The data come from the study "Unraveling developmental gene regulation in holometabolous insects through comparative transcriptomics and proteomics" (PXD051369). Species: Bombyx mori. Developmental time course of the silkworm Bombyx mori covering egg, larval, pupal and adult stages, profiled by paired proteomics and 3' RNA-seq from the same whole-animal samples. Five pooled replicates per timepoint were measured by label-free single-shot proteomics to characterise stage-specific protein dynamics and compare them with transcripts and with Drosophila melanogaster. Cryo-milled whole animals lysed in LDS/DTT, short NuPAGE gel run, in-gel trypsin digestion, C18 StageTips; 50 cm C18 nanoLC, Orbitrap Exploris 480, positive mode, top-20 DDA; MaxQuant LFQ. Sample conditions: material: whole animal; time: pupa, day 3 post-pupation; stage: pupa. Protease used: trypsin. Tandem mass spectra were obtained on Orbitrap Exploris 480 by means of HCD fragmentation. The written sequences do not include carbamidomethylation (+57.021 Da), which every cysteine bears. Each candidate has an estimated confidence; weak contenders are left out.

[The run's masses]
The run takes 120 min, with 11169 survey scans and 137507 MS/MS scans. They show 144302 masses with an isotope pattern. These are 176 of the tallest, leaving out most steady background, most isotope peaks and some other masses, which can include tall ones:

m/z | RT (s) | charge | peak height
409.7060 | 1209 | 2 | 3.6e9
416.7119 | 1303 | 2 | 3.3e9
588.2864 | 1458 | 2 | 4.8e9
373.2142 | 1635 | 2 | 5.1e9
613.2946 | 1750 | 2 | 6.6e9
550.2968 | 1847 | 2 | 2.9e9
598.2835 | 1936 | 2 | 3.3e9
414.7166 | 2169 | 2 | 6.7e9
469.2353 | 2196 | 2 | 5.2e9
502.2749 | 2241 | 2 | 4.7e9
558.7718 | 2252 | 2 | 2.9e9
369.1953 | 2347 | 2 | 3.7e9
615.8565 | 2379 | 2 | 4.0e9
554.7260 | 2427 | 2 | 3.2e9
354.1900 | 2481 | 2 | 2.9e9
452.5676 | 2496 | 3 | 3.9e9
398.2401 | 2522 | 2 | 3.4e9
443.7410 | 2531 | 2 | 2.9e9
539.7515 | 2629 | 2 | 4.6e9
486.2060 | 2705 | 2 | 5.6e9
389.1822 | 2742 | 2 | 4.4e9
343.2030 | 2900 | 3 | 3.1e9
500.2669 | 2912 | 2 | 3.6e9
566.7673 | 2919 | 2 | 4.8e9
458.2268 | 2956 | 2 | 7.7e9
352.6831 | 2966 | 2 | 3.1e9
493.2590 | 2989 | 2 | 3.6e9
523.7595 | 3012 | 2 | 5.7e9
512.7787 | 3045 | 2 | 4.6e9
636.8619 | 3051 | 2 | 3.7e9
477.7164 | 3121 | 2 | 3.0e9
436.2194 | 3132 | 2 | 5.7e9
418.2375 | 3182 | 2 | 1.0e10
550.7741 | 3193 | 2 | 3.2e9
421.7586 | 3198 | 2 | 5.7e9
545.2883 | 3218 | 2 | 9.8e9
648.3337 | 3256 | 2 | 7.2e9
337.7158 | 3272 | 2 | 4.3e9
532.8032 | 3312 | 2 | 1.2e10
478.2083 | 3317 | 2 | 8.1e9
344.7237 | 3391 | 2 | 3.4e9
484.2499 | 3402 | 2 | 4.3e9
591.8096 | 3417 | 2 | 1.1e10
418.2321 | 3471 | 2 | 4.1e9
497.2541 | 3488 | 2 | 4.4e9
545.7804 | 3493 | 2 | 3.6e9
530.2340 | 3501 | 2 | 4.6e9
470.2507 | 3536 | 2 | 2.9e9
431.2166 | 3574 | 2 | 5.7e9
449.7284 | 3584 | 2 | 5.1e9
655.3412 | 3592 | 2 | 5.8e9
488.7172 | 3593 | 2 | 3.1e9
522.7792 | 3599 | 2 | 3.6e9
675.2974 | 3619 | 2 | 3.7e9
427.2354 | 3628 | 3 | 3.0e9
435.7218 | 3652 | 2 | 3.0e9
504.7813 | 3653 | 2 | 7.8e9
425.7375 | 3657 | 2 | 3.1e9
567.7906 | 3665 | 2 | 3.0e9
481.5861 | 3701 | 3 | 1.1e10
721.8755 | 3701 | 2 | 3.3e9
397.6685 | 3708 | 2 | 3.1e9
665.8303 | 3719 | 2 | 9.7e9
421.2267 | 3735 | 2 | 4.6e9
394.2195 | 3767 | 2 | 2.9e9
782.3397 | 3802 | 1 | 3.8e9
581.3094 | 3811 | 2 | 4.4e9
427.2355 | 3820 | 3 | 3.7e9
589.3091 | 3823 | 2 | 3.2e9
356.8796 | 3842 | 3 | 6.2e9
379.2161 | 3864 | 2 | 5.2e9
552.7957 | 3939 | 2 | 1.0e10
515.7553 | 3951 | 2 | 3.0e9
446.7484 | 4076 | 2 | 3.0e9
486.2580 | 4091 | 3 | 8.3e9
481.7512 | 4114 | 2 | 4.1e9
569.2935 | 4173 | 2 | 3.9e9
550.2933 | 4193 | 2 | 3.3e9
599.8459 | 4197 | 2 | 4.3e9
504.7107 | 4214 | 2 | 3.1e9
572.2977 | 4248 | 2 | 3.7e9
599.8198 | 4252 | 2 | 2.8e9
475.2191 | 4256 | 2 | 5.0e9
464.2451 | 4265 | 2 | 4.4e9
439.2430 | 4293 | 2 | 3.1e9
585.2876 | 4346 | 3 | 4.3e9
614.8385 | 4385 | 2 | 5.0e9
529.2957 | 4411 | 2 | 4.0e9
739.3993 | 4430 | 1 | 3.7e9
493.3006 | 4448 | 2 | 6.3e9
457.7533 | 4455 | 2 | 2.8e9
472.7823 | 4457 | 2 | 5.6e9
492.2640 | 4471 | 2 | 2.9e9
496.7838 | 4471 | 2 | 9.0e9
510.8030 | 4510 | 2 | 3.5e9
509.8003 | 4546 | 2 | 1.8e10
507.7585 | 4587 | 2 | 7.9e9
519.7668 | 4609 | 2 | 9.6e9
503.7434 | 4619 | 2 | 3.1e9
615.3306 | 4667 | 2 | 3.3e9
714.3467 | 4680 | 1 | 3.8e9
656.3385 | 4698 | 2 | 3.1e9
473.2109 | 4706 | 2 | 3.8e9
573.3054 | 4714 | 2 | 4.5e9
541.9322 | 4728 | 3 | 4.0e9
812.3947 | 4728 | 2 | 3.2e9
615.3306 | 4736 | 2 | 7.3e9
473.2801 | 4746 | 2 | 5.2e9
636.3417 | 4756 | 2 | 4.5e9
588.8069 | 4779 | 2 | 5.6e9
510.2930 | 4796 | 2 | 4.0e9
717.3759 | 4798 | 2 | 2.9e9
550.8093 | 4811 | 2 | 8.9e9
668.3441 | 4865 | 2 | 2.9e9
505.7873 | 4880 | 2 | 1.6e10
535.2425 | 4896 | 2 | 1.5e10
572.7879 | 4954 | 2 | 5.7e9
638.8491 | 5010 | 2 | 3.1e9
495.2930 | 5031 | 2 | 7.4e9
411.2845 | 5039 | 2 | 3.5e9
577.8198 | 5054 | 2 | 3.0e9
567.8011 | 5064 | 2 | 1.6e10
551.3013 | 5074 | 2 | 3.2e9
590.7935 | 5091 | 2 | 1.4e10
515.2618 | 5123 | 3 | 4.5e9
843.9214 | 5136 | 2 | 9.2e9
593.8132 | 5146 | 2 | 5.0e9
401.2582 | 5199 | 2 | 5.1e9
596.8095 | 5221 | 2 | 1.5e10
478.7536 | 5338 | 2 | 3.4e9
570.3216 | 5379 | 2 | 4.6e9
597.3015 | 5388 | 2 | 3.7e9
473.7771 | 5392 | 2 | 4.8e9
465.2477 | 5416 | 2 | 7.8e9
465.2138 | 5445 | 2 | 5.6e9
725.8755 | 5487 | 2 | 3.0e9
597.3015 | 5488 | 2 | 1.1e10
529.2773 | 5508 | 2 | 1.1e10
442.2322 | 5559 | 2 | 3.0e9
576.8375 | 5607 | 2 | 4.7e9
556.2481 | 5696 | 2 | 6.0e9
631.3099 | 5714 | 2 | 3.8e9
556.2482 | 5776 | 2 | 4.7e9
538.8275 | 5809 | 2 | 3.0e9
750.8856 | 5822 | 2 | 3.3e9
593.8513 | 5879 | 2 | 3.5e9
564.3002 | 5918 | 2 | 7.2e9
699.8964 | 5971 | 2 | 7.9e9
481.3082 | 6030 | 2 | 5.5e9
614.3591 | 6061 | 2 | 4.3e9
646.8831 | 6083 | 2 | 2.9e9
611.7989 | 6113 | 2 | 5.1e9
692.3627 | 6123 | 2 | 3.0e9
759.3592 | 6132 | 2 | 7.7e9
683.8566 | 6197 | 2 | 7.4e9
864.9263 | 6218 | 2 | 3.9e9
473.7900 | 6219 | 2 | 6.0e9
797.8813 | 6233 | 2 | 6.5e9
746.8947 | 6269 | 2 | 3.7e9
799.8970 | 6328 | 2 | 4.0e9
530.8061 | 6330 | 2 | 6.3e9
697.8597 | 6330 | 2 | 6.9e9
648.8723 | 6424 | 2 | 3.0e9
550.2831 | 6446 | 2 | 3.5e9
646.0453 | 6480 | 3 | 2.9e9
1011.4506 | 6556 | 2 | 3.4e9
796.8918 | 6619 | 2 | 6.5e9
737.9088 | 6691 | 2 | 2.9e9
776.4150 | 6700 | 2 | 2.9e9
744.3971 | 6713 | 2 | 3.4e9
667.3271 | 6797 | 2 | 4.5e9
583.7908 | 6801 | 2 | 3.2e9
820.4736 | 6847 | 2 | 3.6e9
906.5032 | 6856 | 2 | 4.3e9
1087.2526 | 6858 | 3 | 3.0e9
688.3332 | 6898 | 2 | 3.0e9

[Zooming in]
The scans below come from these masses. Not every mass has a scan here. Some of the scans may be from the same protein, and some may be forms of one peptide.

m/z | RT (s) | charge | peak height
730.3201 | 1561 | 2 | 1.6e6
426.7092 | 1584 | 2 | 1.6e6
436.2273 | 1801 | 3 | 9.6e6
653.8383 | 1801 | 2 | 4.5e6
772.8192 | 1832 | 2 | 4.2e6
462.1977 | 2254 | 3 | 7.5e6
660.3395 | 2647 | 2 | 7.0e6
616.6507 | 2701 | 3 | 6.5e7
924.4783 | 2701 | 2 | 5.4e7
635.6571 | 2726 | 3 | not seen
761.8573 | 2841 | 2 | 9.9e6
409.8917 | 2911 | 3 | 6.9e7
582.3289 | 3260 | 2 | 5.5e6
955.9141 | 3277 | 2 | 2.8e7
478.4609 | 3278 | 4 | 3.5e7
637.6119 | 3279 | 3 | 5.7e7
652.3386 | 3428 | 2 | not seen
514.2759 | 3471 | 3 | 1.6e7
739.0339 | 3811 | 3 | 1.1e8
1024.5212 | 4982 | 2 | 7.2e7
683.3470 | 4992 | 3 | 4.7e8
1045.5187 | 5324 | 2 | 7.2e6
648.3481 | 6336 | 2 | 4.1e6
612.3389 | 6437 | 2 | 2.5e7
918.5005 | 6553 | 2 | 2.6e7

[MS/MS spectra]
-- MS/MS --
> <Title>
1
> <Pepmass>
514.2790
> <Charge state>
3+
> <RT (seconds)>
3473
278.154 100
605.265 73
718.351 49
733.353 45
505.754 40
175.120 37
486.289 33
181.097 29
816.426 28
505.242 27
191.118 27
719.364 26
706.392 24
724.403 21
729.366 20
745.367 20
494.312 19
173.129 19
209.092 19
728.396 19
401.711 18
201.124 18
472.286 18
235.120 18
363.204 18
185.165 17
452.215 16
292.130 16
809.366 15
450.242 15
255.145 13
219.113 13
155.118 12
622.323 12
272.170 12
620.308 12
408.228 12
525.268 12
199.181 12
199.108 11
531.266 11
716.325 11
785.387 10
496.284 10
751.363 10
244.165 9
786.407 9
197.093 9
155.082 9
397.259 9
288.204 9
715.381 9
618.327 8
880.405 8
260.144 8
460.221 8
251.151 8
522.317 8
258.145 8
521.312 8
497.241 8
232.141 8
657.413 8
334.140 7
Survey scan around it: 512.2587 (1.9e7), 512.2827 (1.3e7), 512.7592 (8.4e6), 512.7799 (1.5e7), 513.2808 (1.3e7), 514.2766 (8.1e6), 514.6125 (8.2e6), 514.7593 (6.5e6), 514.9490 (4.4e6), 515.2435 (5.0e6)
Interpretation: FRDADLVETPHIK [moderate]
Source protein: Hemolin (A0A8R2R5A6), if the peptide is right
Labelled peaks:
- 397.259: y3
- 494.312: y4
- 605.265: b5
- 706.392: y6-H2O
- 718.351: b6
- 724.403: y6

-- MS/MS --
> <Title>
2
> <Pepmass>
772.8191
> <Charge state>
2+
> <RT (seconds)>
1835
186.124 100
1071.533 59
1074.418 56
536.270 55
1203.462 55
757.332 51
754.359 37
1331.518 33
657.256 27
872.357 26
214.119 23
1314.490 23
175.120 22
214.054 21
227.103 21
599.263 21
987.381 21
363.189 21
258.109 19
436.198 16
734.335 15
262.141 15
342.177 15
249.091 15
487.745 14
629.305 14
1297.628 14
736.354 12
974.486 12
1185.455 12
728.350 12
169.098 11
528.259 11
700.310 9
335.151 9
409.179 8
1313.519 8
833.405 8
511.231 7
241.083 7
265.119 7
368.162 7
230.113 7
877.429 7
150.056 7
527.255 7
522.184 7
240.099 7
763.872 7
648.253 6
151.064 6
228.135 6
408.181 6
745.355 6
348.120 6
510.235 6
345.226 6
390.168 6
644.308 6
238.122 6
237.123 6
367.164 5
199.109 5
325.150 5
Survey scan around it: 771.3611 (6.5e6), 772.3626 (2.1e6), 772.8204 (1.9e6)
Interpretation: NVQESDDGTYTCR [very strong]
Source protein: Hemolin (A0A8R2R5A6)
Labelled peaks:
- 175.120: y1
- 186.124: a2
- 214.119: b2
- 228.135: int. VQ
- 230.113: int. QE-CO
- 237.123: int. TY-CO
- 240.099: int. QE-H2O
- 258.109: int. QE
- 265.119: int. TY
- 325.150: b3-NH3
- 335.151: y2
- 342.177: b3
- 436.198: y3
- 599.263: y4
- 657.256: y11-H2O++
- 700.310: y5
- 757.332: y6
- 872.357: y7
- 987.381: y8
- 1074.418: y9
- 1185.455: y10-H2O
- 1203.462: y10
- 1313.519: y11-H2O
- 1314.490: y11-NH3
- 1331.518: y11

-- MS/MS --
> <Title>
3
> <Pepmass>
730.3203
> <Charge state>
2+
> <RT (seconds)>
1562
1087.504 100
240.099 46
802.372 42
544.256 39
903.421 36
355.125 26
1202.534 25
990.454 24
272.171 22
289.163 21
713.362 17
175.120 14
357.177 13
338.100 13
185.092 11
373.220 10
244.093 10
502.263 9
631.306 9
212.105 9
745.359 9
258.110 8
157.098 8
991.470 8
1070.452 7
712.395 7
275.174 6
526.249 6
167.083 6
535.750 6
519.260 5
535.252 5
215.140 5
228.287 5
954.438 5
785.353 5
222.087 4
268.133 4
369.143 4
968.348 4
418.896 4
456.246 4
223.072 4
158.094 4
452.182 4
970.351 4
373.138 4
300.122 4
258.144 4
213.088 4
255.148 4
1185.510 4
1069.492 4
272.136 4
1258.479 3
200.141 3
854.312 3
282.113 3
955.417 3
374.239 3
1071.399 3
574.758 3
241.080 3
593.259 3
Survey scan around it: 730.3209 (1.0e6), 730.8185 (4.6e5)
Interpretation: EQDPSTGNEETPR [very strong]
Source protein: ABC transporter domain-containing protein (100862761, A0A8R2LZ90)
Labelled peaks:
- 157.098: int. PS-CO
- 158.094: y1-NH3
- 167.083: int. PS-H2O
- 175.120: y1
- 185.092: int. PS
- 213.088: int. DP
- 240.099: b2-H2O
- 241.080: b2-NH3
- 244.093: int. QD
- 255.148: y2-NH3
- 258.110: b2
- 272.171: y2
- 300.122: int. DPS
- 355.125: b3-H2O
- 373.138: b3
- 373.220: y3
- 452.182: b4-H2O
- 502.263: y4
- 535.252: y10-H2O++
- 535.750: y10-NH3++
- 544.256: y10++
- 593.259: y11-NH3++
- 631.306: y5
- 745.359: y6
- 785.353: y7-NH3
- 802.372: y7
- 903.421: y8
- 990.454: y9
- 1069.492: y10-H2O
- 1087.504: y10
- 1185.510: y11-NH3
- 1202.534: y11

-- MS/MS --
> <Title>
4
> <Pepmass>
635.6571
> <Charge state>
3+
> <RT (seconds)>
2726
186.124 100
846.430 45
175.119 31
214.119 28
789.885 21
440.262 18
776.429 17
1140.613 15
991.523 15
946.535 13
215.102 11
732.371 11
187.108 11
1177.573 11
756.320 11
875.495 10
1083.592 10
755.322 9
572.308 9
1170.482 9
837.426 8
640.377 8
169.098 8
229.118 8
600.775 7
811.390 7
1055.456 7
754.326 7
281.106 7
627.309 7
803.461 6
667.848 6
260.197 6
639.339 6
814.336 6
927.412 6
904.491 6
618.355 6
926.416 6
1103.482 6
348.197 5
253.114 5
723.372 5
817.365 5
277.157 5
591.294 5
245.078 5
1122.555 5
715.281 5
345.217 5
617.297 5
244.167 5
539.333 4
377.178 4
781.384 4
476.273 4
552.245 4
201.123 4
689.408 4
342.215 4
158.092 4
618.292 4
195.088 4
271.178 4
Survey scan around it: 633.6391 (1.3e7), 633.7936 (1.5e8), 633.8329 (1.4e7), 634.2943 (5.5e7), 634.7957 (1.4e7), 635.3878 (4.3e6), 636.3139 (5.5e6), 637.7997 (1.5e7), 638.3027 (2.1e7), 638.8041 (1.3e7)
Interpretation: GGVIDEGHGHAVSSQSIVR [very strong]
Source protein: Putative cuticle protein (BmorCPR92, C0H6T4)
Labelled peaks:
- 158.092: y1-NH3
- 169.098: int. VS-H2O
- 175.119: y1
- 186.124: a3
- 187.108: int. VS
- 195.088: int. GH
- 201.123: int. SI
- 214.119: b3
- 229.118: int. ID
- 245.078: int. DE
- 639.339: y12++
- 667.848: y13++
- 723.372: y14-H2O++
- 732.371: y14++
- 776.429: y7
- 789.885: y15++
- 837.426: y16-H2O++
- 846.430: y16++
- 875.495: y8
- 946.535: y9
- 1083.592: y10
- 1140.613: y11

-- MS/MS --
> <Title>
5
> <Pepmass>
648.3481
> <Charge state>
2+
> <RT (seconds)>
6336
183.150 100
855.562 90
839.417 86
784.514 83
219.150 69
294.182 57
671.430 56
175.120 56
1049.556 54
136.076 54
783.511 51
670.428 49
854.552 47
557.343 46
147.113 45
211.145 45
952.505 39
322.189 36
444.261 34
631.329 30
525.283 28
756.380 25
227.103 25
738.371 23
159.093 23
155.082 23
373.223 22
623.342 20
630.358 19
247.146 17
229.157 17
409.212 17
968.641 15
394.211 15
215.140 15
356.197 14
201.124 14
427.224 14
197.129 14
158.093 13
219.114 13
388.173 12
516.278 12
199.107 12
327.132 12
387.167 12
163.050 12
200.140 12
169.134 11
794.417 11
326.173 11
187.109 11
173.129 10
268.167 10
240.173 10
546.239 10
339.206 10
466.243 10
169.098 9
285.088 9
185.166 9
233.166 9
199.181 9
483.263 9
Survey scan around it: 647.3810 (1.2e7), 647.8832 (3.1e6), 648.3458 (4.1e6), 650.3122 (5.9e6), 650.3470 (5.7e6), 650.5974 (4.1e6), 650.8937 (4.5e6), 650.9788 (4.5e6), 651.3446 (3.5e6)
Interpretation: VFPLTDTLDFK [very strong]
Source protein: Novel acetylcholine receptor chaperone (A0A8R2AL32)
Labelled peaks:
- 147.113: y1
- 219.150: a2
- 247.146: b2
- 294.182: y2
- 409.212: y3
- 427.224: int. PLTD
- 516.278: y9-H2O++
- 525.283: y9++
- 623.342: y5
- 738.371: y6
- 839.417: y7
- 952.505: y8
- 1049.556: y9
Probably mixed in: GDGPIALILAPTR [z=2] - y1 175.120, b4 327.132, y3 373.223, y4 444.261, y5 557.343, y6 670.428, y7 783.511, y8 854.552

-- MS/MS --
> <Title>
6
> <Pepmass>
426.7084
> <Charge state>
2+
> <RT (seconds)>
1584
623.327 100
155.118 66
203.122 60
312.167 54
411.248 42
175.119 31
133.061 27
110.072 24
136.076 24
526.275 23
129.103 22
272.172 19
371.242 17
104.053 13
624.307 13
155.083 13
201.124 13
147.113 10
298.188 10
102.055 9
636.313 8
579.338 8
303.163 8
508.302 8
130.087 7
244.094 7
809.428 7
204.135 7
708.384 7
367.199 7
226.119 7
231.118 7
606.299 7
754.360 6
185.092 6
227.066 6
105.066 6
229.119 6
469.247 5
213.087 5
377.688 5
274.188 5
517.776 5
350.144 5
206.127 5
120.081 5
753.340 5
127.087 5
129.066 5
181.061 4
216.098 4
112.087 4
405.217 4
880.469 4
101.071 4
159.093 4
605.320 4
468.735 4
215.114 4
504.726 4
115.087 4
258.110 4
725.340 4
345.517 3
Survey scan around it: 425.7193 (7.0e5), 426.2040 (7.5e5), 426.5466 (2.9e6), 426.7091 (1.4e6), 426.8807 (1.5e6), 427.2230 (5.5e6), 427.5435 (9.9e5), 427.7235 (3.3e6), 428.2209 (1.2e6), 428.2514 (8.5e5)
Interpretation: VEAADYGK [strong]
Source protein: Hemolin (A0A8R2R5A6)
Labelled peaks:
- 102.055: imm. E
- 129.103: y1-H2O
- 130.087: y1-NH3
- 136.076: imm. Y
- 147.113: y1
- 201.124: a2
- 204.135: y2
- 229.119: b2
- 367.199: y3
- 624.307: y6
- 753.340: y7
Probably mixed in: DQPGATEAHPVR [z=3] - y1 175.119, b2 244.094, y2 274.188, y3 371.242, y4 508.302, y5 579.338, y6 708.384, y7 809.428, y8 880.469

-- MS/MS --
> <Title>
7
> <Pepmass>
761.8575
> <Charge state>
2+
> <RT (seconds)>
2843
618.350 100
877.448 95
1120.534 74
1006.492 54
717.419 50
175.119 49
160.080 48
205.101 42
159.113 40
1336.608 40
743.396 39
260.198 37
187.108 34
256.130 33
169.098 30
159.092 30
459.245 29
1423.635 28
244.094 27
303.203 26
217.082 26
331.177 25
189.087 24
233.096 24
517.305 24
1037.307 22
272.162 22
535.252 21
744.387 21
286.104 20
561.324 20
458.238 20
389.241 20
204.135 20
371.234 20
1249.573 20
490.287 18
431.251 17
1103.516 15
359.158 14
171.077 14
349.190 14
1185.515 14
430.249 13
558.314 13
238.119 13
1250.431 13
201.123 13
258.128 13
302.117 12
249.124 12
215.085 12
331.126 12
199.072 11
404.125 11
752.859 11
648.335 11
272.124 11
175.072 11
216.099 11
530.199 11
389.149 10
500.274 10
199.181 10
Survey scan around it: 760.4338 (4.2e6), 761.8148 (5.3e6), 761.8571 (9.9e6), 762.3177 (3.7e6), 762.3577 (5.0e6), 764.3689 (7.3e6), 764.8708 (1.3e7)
Interpretation: VSSENECVTQELK [very strong]
Source protein: Hemolin (A0A8R2R5A6)
Labelled peaks:
- 159.113: a2
- 169.098: b2-H2O
- 175.072: int. SS
- 187.108: b2
- 189.087: int. SE-CO
- 199.072: int. SE-H2O
- 201.123: int. VT
- 216.099: int. EN-CO
- 217.082: int. SE
- 244.094: int. EN
- 256.130: b3-H2O
- 260.198: y2
- 331.126: int. SEN
- 359.158: int. TQE
- 371.234: y3-H2O
- 389.149: int. ECV
- 389.241: y3
- 404.125: int. NEC
- 500.274: y4-NH3
- 517.305: y4
- 618.350: y5
- 717.419: y6
- 752.859: p-H2O++
- 877.448: y7
- 1006.492: y8
- 1103.516: y9-NH3
- 1120.534: y9
- 1249.573: y10
- 1336.608: y11
- 1423.635: y12

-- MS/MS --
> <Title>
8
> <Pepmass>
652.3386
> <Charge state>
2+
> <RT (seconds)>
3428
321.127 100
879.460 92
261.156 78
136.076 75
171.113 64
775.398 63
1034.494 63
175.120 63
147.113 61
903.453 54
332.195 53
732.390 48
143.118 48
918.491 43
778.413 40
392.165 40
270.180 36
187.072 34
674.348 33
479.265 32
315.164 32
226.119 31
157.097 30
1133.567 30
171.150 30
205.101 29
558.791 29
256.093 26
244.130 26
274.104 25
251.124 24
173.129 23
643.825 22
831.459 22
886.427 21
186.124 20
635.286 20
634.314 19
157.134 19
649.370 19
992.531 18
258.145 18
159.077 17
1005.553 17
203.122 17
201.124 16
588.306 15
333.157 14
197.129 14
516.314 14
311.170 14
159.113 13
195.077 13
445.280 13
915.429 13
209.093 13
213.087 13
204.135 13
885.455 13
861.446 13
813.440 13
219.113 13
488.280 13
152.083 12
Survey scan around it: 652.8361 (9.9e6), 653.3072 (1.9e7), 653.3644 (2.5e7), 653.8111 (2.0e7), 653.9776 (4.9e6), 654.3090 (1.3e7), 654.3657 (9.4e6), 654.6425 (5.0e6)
Interpretation: AVVMQTGELAER [very strong]
Source protein: Hemolin (A0A8R2R5A6)
Labelled peaks:
- 143.118: a2
- 171.113: b2
- 175.120: y1
- 270.180: b3
- 488.280: y4
- 643.825: p-NH3++
- 674.348: y6
- 775.398: y7
- 885.455: y8-H2O
- 886.427: y8-NH3
- 903.453: y8
- 1034.494: y9
- 1133.567: y10

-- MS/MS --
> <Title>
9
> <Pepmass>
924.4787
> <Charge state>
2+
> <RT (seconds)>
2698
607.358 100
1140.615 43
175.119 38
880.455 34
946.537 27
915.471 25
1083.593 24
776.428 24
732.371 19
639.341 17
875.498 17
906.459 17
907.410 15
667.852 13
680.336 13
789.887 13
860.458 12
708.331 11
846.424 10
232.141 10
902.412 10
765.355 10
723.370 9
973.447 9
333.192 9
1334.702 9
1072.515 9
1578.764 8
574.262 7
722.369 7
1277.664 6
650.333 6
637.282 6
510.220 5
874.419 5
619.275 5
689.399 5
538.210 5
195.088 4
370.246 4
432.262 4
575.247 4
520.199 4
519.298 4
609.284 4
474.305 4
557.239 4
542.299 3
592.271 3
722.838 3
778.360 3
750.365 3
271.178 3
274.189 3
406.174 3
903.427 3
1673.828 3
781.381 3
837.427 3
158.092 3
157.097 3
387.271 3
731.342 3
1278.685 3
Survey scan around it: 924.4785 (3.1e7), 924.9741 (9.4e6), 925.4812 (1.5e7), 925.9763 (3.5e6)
Relative to scan 4, the neutral mass is about 57.01 Da lighter. Shared peaks include that scan's y9, y10, y11, y12++, y13++, y14++, y15++ and y16++.
Interpretation: GVIDEGHGHAVSSQSIVR [strong]
Source protein: Putative cuticle protein (BmorCPR92, C0H6T4)
Labelled peaks:
- 157.097: b2
- 158.092: y1-NH3
- 175.119: y1
- 195.088: int. GH
- 274.189: y2
- 370.246: y3-NH3
- 387.271: y3
- 474.305: y4
- 542.299: y10++
- 639.341: y12++
- 667.852: y13++
- 680.336: a7
- 689.399: y6
- 708.331: b7
- 722.838: b15-NH3++
- 723.370: y14-H2O++
- 731.342: b15++
- 732.371: y14++
- 765.355: b8
- 776.428: y7
- 781.381: y15-NH3++
- 789.887: y15++
- 837.427: b17++
- 846.424: y16++
- 874.419: a9
- 875.498: y8
- 902.412: b9
- 915.471: p-H2O++
- 946.537: y9
- 973.447: b10
- 1072.515: b11
- 1083.593: y10
- 1140.615: y11
- 1277.664: y12
- 1334.702: y13
- 1578.764: y15
- 1673.828: b17

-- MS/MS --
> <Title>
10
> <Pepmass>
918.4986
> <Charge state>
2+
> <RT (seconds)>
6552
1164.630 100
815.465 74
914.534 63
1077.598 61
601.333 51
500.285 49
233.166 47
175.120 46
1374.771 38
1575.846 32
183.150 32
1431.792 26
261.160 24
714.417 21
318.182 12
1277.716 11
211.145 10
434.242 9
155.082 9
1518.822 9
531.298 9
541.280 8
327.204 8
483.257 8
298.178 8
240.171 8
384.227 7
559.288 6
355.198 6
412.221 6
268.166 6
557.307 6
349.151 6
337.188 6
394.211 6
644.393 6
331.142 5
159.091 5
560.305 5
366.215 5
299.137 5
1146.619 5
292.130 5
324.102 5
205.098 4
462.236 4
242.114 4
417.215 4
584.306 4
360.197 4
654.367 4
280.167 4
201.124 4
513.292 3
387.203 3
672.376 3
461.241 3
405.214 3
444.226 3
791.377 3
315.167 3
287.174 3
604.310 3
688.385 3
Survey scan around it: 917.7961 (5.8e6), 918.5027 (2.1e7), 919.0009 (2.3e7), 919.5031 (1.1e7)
Interpretation: IFGSGPISYVTITPLDR [very strong]
Source protein: Hemolin (A0A8R2R5A6)
Labelled peaks:
- 155.082: int. GP
- 175.120: y1
- 183.150: int. PI-CO
- 201.124: int. IS
- 205.098: int. FG
- 211.145: int. PI
- 233.166: a2
- 242.114: int. SGP
- 261.160: b2
- 268.166: int. GPI
- 280.167: int. PIS-H2O
- 292.130: int. FGS
- 298.178: int. PIS
- 299.137: int. GSGP
- 318.182: b3
- 349.151: int. FGSG
- 355.198: int. SGPI
- 387.203: b4-H2O
- 405.214: b4
- 434.242: a5
- 444.226: b5-H2O
- 461.241: int. PISY
- 462.236: b5
- 483.257: y4-NH3
- 500.285: y4
- 531.298: a6
- 541.280: b6-H2O
- 559.288: b6
- 584.306: y5-NH3
- 601.333: y5
- 654.367: b7-H2O
- 672.376: b7
- 714.417: y6
- 815.465: y7
- 914.534: y8
- 1077.598: y9
- 1146.619: y10-H2O
- 1164.630: y10
- 1277.716: y11
- 1374.771: y12
- 1431.792: y13
- 1518.822: y14
- 1575.846: y15

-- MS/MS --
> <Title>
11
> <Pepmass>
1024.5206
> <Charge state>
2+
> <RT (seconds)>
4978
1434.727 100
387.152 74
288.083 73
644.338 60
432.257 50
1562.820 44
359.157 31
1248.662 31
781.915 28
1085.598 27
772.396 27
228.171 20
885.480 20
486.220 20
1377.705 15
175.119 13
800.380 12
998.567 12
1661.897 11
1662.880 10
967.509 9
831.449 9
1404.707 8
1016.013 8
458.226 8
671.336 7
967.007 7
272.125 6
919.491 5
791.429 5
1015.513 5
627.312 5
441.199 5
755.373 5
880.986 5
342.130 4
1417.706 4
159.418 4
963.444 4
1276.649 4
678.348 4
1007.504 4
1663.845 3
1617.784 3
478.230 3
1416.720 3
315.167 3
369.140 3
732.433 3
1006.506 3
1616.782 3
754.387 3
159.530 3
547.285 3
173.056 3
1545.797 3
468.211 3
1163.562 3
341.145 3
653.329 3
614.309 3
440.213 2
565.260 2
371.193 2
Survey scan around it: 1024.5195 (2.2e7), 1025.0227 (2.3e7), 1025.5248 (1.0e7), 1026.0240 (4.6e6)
Interpretation: DGDVVKGEYSLLQPDGSIR [very strong]
Source protein: Putative cuticle protein (BmorCPR92, C0H6T4)
Labelled peaks:
- 173.056: b2
- 175.119: y1
- 228.171: int. VK
- 272.125: int. GDV
- 288.083: b3
- 315.167: int. KGE
- 341.145: int. QPD
- 359.157: a4
- 369.140: b4-H2O
- 371.193: int. GDVV
- 387.152: b4
- 432.257: y4
- 458.226: a5
- 468.211: b5-H2O
- 478.230: int. KGEY
- 486.220: b5
- 547.285: y5
- 627.312: y6-NH3
- 644.338: y6
- 653.329: b7-H2O
- 671.336: b7
- 754.387: y7-H2O
- 755.373: y7-NH3
- 772.396: y7
- 781.915: y14++
- 800.380: b8
- 831.449: y15++
- 880.986: y16++
- 885.480: y8
- 963.444: b9
- 967.007: y18++
- 967.509: y18++ iso1
- 998.567: y9
- 1015.513: p-H2O++
- 1016.013: p-NH3++
- 1085.598: y10
- 1163.562: b11
- 1248.662: y11
- 1276.649: b12
- 1377.705: y12
- 1404.707: b13
- 1416.720: y13-H2O
- 1417.706: y13-NH3
- 1434.727: y13
- 1545.797: y14-NH3
- 1562.820: y14
- 1616.782: b15
- 1617.784: b15 iso1
- 1661.897: y15

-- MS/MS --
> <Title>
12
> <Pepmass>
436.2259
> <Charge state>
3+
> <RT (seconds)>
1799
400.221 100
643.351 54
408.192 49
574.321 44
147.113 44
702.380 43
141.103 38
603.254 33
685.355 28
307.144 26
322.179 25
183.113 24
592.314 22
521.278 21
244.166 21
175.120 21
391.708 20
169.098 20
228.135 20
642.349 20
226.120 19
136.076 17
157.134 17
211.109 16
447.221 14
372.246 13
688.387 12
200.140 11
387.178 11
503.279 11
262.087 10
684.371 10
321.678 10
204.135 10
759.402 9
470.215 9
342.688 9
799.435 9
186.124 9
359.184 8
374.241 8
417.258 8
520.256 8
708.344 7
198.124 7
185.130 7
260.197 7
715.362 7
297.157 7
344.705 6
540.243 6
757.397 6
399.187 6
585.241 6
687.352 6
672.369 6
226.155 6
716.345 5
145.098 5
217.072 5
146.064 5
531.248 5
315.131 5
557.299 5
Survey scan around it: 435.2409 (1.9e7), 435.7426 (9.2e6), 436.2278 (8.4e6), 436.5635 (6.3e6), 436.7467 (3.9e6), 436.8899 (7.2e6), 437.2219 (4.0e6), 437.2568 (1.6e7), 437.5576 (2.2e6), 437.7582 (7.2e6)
Interpretation: IKEGESAAITCK [very strong]
Source protein: Hemolin (A0A8R2R5A6)
Labelled peaks:
- 147.113: y1
- 307.144: y2
- 408.192: y3
- 521.278: y4
- 557.299: b5
- 592.314: y5
- 715.362: b7

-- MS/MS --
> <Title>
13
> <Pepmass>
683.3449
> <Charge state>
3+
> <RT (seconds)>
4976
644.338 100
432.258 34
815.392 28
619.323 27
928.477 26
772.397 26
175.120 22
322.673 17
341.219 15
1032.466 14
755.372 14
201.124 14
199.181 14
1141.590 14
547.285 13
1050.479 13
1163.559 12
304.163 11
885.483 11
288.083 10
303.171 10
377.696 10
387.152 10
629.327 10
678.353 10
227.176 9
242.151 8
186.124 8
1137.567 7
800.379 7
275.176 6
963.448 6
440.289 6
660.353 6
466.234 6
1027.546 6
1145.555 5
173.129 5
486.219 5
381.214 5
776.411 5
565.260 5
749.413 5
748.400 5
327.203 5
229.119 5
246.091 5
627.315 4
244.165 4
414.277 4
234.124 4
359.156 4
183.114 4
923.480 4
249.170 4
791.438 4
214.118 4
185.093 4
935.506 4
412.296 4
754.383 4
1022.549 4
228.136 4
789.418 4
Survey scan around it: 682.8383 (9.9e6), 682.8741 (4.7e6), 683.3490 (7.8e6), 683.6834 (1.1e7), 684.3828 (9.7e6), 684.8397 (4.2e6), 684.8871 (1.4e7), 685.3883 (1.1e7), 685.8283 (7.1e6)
Same neutral mass as scan 11, at another charge and at about the same time. Recurring here: scan 11's b9, b11, y1, y4, y5, y6, y7 and y8.
Interpretation: DGDVVKGEYSLLQPDGSIR [strong]
Source protein: Putative cuticle protein (BmorCPR92, C0H6T4)
Labelled peaks:
- 173.129: int. SL-CO
- 175.120: y1
- 183.114: int. SL-H2O
- 186.124: int. KG
- 199.181: int. LL-CO
- 201.124: int. SL
- 227.176: int. LL
- 242.151: int. LQ
- 288.083: b3
- 322.673: y6++
- 359.156: a4
- 377.696: y7-H2O++
- 387.152: b4
- 432.258: y4
- 486.219: b5
- 547.285: y5
- 627.315: y6-NH3
- 644.338: y6
- 754.383: y7-H2O
- 755.372: y7-NH3
- 772.397: y7
- 800.379: b8
- 885.483: y8
- 963.448: b9
- 1032.466: b10-H2O
- 1050.479: b10
- 1145.555: b11-H2O
- 1163.559: b11

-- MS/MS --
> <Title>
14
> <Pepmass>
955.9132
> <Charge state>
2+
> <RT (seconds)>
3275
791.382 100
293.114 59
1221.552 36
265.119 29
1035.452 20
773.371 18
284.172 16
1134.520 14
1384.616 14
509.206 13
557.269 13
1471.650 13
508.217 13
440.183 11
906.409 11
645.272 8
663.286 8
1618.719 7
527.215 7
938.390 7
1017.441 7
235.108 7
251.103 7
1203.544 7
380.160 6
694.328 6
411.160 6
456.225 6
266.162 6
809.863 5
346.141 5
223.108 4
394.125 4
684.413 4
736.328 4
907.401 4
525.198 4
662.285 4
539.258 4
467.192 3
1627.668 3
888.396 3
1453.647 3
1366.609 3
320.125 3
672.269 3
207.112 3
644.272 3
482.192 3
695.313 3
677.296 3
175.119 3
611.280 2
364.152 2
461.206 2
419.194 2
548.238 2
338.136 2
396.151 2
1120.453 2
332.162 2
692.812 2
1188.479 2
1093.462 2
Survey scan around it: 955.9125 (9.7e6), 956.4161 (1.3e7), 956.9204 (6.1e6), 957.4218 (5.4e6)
Interpretation: YEFSYSVEDPHTGDHK [very strong]
Source protein: Putative cuticle protein (BmorCPR92, C0H6T4)
Labelled peaks:
- 207.112: int. FS-CO
- 223.108: int. SY-CO
- 235.108: int. FS
- 251.103: int. SY
- 265.119: a2
- 266.162: y2-H2O
- 284.172: y2
- 293.114: b2
- 320.125: int. SYS-H2O
- 338.136: int. SYS
- 346.141: int. EFS-H2O
- 364.152: int. EFS
- 440.183: b3
- 456.225: y4
- 508.217: int. PHTGD
- 509.206: b4-H2O
- 527.215: b4
- 539.258: y5-H2O
- 557.269: y5
- 611.280: y11++
- 645.272: int. PHTGDH
- 672.269: b5-H2O
- 677.296: y6-NH3
- 692.812: y12++
- 694.328: y6
- 736.328: y13++
- 773.371: y7-H2O
- 791.382: y7
- 809.863: y14++
- 888.396: y8-H2O
- 906.409: y8
- 1017.441: y9-H2O
- 1035.452: y9
- 1120.453: b9
- 1134.520: y10
- 1203.544: y11-H2O
- 1221.552: y11
- 1366.609: y12-H2O
- 1384.616: y12
- 1453.647: y13-H2O
- 1471.650: y13
- 1618.719: y14
- 1627.668: b14

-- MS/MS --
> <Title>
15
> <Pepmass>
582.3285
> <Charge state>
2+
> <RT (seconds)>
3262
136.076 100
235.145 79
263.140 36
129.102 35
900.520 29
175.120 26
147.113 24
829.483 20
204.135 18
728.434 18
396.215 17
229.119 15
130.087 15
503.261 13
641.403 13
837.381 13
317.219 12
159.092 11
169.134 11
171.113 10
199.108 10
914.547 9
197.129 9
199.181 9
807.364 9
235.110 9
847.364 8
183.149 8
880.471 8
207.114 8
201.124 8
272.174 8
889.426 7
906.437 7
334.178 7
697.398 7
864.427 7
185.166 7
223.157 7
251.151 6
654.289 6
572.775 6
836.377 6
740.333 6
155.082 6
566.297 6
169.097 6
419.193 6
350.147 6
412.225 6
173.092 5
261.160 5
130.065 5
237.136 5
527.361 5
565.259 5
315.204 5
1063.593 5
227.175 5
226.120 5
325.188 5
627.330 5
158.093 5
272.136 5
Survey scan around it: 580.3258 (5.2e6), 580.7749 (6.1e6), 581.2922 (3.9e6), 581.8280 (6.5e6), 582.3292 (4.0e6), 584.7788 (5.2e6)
Interpretation: VYATSGGPIIGK selected as M+1 [very strong]
Source protein: Hemolin (A0A8R2R5A6)
Labelled peaks:
- 129.102: y1-H2O
- 130.087: y1-NH3
- 136.076: imm. Y
- 147.113: y1
- 155.082: int. GP
- 171.113: int. IG
- 173.092: int. AT
- 199.181: int. II-CO
- 204.135: y2
- 207.114: int. YA-CO
- 227.175: int. II
- 235.110: int. YA
- 235.145: a2
- 263.140: b2
- 317.219: y3
- 325.188: int. GGPI
- 334.178: b3
- 527.361: y5
- 641.403: y7
- 728.434: y8
- 829.483: y9
- 900.520: y10
- 1063.593: y11

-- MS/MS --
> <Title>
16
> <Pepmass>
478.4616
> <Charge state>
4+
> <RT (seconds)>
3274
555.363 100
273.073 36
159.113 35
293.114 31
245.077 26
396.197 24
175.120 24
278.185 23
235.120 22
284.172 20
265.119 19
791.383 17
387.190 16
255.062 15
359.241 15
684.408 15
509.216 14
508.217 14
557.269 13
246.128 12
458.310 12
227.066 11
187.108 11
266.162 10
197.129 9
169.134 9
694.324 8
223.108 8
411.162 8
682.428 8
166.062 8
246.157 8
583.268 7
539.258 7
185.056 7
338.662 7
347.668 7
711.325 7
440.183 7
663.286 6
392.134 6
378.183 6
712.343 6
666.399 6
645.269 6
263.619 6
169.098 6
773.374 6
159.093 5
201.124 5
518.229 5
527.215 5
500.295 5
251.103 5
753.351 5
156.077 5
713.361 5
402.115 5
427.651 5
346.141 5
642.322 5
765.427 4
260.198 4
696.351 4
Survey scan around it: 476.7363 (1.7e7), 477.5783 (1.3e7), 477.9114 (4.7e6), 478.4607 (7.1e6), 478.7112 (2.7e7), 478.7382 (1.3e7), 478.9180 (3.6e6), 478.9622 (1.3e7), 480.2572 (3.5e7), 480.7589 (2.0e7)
The same neutral mass as scan 14, in a different charge state and at about the same time. Shared peaks include scan 14's b2, b3, b4, y2, y5, y6 and y7.
Interpretation: YEFSYSVEDPHTGDHK [very strong]
Source protein: Putative cuticle protein (BmorCPR92, C0H6T4)
Labelled peaks:
- 265.119: a2
- 266.162: y2-H2O
- 284.172: y2
- 293.114: b2
- 338.662: y6-H2O++
- 347.668: y6++
- 387.190: y7-H2O++
- 396.197: y7++
- 411.162: int. HTGD
- 440.183: b3
- 508.217: int. PHTGD
- 518.229: y9++
- 527.215: b4
- 539.258: y5-H2O
- 557.269: y5
- 694.324: y6
- 773.374: y7-H2O
- 791.383: y7

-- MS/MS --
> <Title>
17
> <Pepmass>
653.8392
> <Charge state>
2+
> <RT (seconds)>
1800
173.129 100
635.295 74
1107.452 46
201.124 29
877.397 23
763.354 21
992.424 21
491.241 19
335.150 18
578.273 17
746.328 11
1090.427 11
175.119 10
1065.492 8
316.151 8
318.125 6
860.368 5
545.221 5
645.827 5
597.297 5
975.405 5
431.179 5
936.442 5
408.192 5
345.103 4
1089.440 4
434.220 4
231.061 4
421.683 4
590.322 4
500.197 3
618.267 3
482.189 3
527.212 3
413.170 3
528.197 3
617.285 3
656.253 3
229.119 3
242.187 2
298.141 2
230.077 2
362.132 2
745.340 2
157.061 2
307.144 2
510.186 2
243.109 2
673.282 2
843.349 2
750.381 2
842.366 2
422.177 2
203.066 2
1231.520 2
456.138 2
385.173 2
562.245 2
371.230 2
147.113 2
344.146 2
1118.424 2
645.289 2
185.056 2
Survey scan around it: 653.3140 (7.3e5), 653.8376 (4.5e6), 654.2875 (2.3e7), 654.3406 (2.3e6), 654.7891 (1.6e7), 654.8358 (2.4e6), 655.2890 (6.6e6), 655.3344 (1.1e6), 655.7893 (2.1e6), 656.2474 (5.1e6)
The same neutral mass as scan 12, at another charge and at about the same time. Recurring here: scan 12's y1, y2 and y3.
Interpretation: IKEGESAAITCK [strong]
Source protein: Hemolin (A0A8R2R5A6)
Labelled peaks:
- 147.113: y1
- 242.187: b2
- 307.144: y2
- 371.230: b3
- 408.192: y3
- 597.297: y11++
- 750.381: y7
- 936.442: y9
- 1065.492: y10
Probably mixed in: SLDDNQGSGVCR [z=2] - y1 175.119, b2 201.124, b3 316.151, y2 335.150, b4 431.179, y3 434.220, y4 491.241, b5 545.221, y5 578.273, y6 635.295, b6 673.282, y7 763.354, y8 877.397, y9 992.424, y10 1107.452

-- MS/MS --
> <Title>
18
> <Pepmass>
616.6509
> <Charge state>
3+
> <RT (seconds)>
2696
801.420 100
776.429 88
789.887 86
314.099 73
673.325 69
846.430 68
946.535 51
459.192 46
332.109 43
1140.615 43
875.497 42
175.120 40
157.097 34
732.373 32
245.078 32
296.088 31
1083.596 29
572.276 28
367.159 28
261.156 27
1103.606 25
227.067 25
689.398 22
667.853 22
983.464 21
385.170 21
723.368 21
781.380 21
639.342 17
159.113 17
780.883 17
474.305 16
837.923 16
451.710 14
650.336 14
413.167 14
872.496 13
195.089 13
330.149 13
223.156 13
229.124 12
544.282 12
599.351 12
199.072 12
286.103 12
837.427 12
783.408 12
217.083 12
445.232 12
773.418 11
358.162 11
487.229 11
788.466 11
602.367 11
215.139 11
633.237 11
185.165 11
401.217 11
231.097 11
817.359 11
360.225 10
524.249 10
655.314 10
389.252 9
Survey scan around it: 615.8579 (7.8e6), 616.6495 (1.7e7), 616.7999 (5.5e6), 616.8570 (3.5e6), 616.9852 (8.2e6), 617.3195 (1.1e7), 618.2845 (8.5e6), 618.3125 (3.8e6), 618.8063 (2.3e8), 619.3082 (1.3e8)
The same neutral mass as scan 9, in a different charge state and at about the same time. Recurring here: scan 9's y9, y10, y11, y12++, y13++, y14++, y15++ and y16++.
Interpretation: GVIDEGHGHAVSSQSIVR [very strong]
Source protein: Putative cuticle protein (BmorCPR92, C0H6T4)
Labelled peaks:
- 157.097: b2
- 175.120: y1
- 195.089: int. GH
- 217.083: int. DE-CO
- 227.067: int. DE-H2O
- 245.078: int. DE
- 358.162: int. IDE
- 451.710: b9++
- 474.305: y4
- 487.229: b10++
- 602.367: y5
- 639.342: y12++
- 667.853: y13++
- 689.398: y6
- 723.368: y14-H2O++
- 732.373: y14++
- 776.429: y7
- 780.883: y15-H2O++
- 781.380: y15-NH3++
- 789.887: y15++
- 837.923: y16-NH3++
- 846.430: y16++
- 875.497: y8
- 946.535: y9
- 1083.596: y10
- 1140.615: y11

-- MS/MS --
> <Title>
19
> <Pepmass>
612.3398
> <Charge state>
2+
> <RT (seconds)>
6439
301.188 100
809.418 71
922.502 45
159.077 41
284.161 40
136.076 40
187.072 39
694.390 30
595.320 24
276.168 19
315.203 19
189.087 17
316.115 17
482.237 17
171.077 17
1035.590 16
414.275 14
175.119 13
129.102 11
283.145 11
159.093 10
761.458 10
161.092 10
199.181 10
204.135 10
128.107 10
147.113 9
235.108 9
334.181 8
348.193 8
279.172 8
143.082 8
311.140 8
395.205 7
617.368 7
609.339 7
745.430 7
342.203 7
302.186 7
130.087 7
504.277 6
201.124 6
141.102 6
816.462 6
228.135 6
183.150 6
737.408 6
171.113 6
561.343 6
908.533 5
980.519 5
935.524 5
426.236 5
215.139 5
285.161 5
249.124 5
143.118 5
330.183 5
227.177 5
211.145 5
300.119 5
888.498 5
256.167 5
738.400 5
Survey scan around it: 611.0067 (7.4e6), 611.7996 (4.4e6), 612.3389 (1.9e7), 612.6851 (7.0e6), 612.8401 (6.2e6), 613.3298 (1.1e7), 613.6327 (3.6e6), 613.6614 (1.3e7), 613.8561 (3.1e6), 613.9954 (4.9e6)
Interpretation: STLLDVLSGYR [strong]
Source protein: ABC transporter domain-containing protein (100862761, A0A8R2LZ90)
Labelled peaks:
- 136.076: imm. Y
- 161.092: a2
- 171.077: b2-H2O
- 175.119: y1
- 189.087: b2
- 284.161: b3-H2O
- 342.203: int. LLD
- 395.205: y3
- 482.237: y4
- 595.320: y5
- 694.390: y6
- 809.418: y7
- 922.502: y8
- 1035.590: y9

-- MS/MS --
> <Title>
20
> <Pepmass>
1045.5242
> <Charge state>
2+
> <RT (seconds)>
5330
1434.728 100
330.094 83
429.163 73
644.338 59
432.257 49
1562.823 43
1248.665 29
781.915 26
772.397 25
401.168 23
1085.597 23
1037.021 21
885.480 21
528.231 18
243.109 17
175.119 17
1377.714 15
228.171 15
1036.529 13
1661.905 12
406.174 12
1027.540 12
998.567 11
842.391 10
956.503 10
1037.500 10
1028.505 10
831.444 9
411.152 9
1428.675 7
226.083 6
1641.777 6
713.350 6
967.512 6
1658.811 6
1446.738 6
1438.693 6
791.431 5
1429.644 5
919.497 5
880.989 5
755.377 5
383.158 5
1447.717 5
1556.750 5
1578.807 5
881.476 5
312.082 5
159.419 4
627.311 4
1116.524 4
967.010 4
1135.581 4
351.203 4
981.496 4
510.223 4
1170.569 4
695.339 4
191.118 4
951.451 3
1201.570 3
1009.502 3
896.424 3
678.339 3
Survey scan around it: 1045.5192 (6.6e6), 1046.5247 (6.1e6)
Relative to scan 11, this peptide measures about 42.01 Da heavier. Recurring here: that scan's y12, y13, y14, y14++, y15, y15++, y16++ and y18++. Shifted by that mass: scan 11's b3 to 330.094, b4 to 429.163, b5 to 528.231, b7 to 713.350, b8 to 842.391.
Interpretation: [+42.0106]-DGDVVKGEYSLLQPDGSIR [moderate]
Source protein: Putative cuticle protein (BmorCPR92, C0H6T4), if the peptide is right
Labelled peaks:
- 175.119: y1
- 228.171: int. VK
- 312.082: b3-H2O
- 330.094: b3
- 401.168: a4
- 411.152: b4-H2O
- 429.163: b4
- 432.257: y4
- 510.223: b5-H2O
- 528.231: b5
- 627.311: y6-NH3
- 644.338: y6
- 695.339: b7-H2O
- 713.350: b7
- 755.377: y7-NH3
- 772.397: y7
- 781.915: y14++
- 831.444: y15++
- 842.391: b8
- 880.989: y16++
- 885.480: y8
- 967.010: y18++
- 967.512: y18++ iso1
- 998.567: y9
- 1036.529: p-H2O++
- 1037.021: p-NH3++
- 1085.597: y10
- 1248.665: y11
- 1377.714: y12
- 1434.728: y13
- 1562.823: y14
- 1641.777: b15-NH3
- 1658.811: b15
- 1661.905: y15

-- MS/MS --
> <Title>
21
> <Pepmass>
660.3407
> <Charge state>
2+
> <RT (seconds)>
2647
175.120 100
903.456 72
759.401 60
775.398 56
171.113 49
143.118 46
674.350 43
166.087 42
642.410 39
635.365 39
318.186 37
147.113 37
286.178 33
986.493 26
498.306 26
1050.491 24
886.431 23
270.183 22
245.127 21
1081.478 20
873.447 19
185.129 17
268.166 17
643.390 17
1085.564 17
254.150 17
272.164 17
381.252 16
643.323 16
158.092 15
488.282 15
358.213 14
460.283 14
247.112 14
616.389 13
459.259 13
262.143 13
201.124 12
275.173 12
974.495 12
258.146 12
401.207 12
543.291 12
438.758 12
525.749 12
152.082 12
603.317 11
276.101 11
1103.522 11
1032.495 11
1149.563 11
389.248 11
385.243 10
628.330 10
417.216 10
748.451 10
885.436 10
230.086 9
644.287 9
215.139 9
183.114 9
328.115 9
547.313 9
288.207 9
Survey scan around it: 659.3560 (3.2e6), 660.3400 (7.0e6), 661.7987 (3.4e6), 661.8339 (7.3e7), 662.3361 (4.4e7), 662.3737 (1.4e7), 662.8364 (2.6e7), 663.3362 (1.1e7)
Compared with scan 8, the neutral mass is about 16.00 Da heavier. Recurring here: that scan's b2, b3, y1, y4, y6, y7 and y8. Shifted by that mass: scan 8's y9 to 1050.491, y10 to 1149.563.
Interpretation: AVVM[+15.9949]QTGELAER [strong]
Source protein: Hemolin (A0A8R2R5A6)
Labelled peaks:
- 143.118: a2
- 158.092: y1-NH3
- 171.113: b2
- 175.120: y1
- 270.183: b3
- 401.207: int. TGEL
- 417.216: b4
- 488.282: y4
- 525.749: y9++
- 674.350: y6
- 775.398: y7
- 886.431: y8-NH3
- 903.456: y8
- 986.493: y9-CH4SO
- 1050.491: y9
- 1085.564: y10-CH4SO
- 1149.563: y10

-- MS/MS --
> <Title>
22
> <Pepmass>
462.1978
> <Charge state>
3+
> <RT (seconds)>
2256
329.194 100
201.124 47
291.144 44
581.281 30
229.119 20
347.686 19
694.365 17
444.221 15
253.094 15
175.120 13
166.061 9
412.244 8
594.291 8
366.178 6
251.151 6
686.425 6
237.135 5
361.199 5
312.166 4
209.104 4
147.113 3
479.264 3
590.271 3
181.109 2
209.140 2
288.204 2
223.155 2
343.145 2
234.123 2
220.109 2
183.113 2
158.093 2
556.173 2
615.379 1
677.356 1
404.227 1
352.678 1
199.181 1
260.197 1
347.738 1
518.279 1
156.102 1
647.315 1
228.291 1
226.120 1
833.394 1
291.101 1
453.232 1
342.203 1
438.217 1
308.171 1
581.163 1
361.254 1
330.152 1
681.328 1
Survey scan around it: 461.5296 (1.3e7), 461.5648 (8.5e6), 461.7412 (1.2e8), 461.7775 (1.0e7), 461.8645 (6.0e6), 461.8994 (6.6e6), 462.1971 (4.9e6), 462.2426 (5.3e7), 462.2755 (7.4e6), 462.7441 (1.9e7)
Interpretation: no peptide assigned

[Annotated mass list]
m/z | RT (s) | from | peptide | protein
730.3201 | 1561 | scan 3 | EQDPSTGNEETPR | ABC transporter domain-containing protein (A0A8R2LZ90)
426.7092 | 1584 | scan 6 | VEAADYGK | Hemolin (A0A8R2R5A6)
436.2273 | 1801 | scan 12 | IKEGESAAITCK | Hemolin (A0A8R2R5A6)
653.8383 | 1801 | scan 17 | IKEGESAAITCK | Hemolin (A0A8R2R5A6)
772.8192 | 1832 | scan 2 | NVQESDDGTYTCR | Hemolin (A0A8R2R5A6)
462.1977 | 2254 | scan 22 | unknown | -
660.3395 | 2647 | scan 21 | AVVM[+15.9949]QTGELAER | Hemolin (A0A8R2R5A6)
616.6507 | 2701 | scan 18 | GVIDEGHGHAVSSQSIVR | BmorCPR92
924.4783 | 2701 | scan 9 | GVIDEGHGHAVSSQSIVR | BmorCPR92
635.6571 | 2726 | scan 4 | GGVIDEGHGHAVSSQSIVR | BmorCPR92
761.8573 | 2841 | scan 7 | VSSENECVTQELK | Hemolin (A0A8R2R5A6)
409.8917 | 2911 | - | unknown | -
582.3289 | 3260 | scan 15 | VYATSGGPIIGK selected as M+1 | Hemolin (A0A8R2R5A6)
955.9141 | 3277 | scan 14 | YEFSYSVEDPHTGDHK | BmorCPR92
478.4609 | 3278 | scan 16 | YEFSYSVEDPHTGDHK | BmorCPR92
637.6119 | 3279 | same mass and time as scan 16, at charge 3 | YEFSYSVEDPHTGDHK | BmorCPR92
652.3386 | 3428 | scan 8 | AVVMQTGELAER | Hemolin (A0A8R2R5A6)
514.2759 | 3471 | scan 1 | FRDADLVETPHIK (uncertain) | Hemolin (A0A8R2R5A6), if the peptide is right
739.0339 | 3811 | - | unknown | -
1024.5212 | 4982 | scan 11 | DGDVVKGEYSLLQPDGSIR | BmorCPR92
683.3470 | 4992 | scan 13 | DGDVVKGEYSLLQPDGSIR | BmorCPR92
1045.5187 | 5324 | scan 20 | [+42.0106]-DGDVVKGEYSLLQPDGSIR (uncertain) | BmorCPR92, if the peptide is right
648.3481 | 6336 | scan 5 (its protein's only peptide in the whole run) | VFPLTDTLDFK | Novel acetylcholine receptor chaperone (A0A8R2AL32) (rests on one peptide)
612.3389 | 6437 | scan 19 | STLLDVLSGYR | ABC transporter domain-containing protein (A0A8R2LZ90)
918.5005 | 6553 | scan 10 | IFGSGPISYVTITPLDR | Hemolin (A0A8R2R5A6)

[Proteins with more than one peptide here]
- Scans 2, 6, 7, 8, 10, 12, 15, 17 and 21: 7 peptides of Hemolin (A0A8R2R5A6). These scans cover residues 190-214, 235-246, 286-293, 472-488, 673-685 and 861-872 of its 876 residues. Scan 1 may belong here too.
- Scans 3 and 19: 2 peptides of ABC transporter domain-containing protein (100862761, A0A8R2LZ90). These scans cover residues 93-103 and 347-359 of its 635 residues.
- Scans 4, 9, 11, 13, 14, 16 and 18: 4 peptides of Putative cuticle protein (BmorCPR92, C0H6T4). These scans cover residues 17-35, 124-139 and 146-164 of its 297 residues. Scan 20 may belong here too.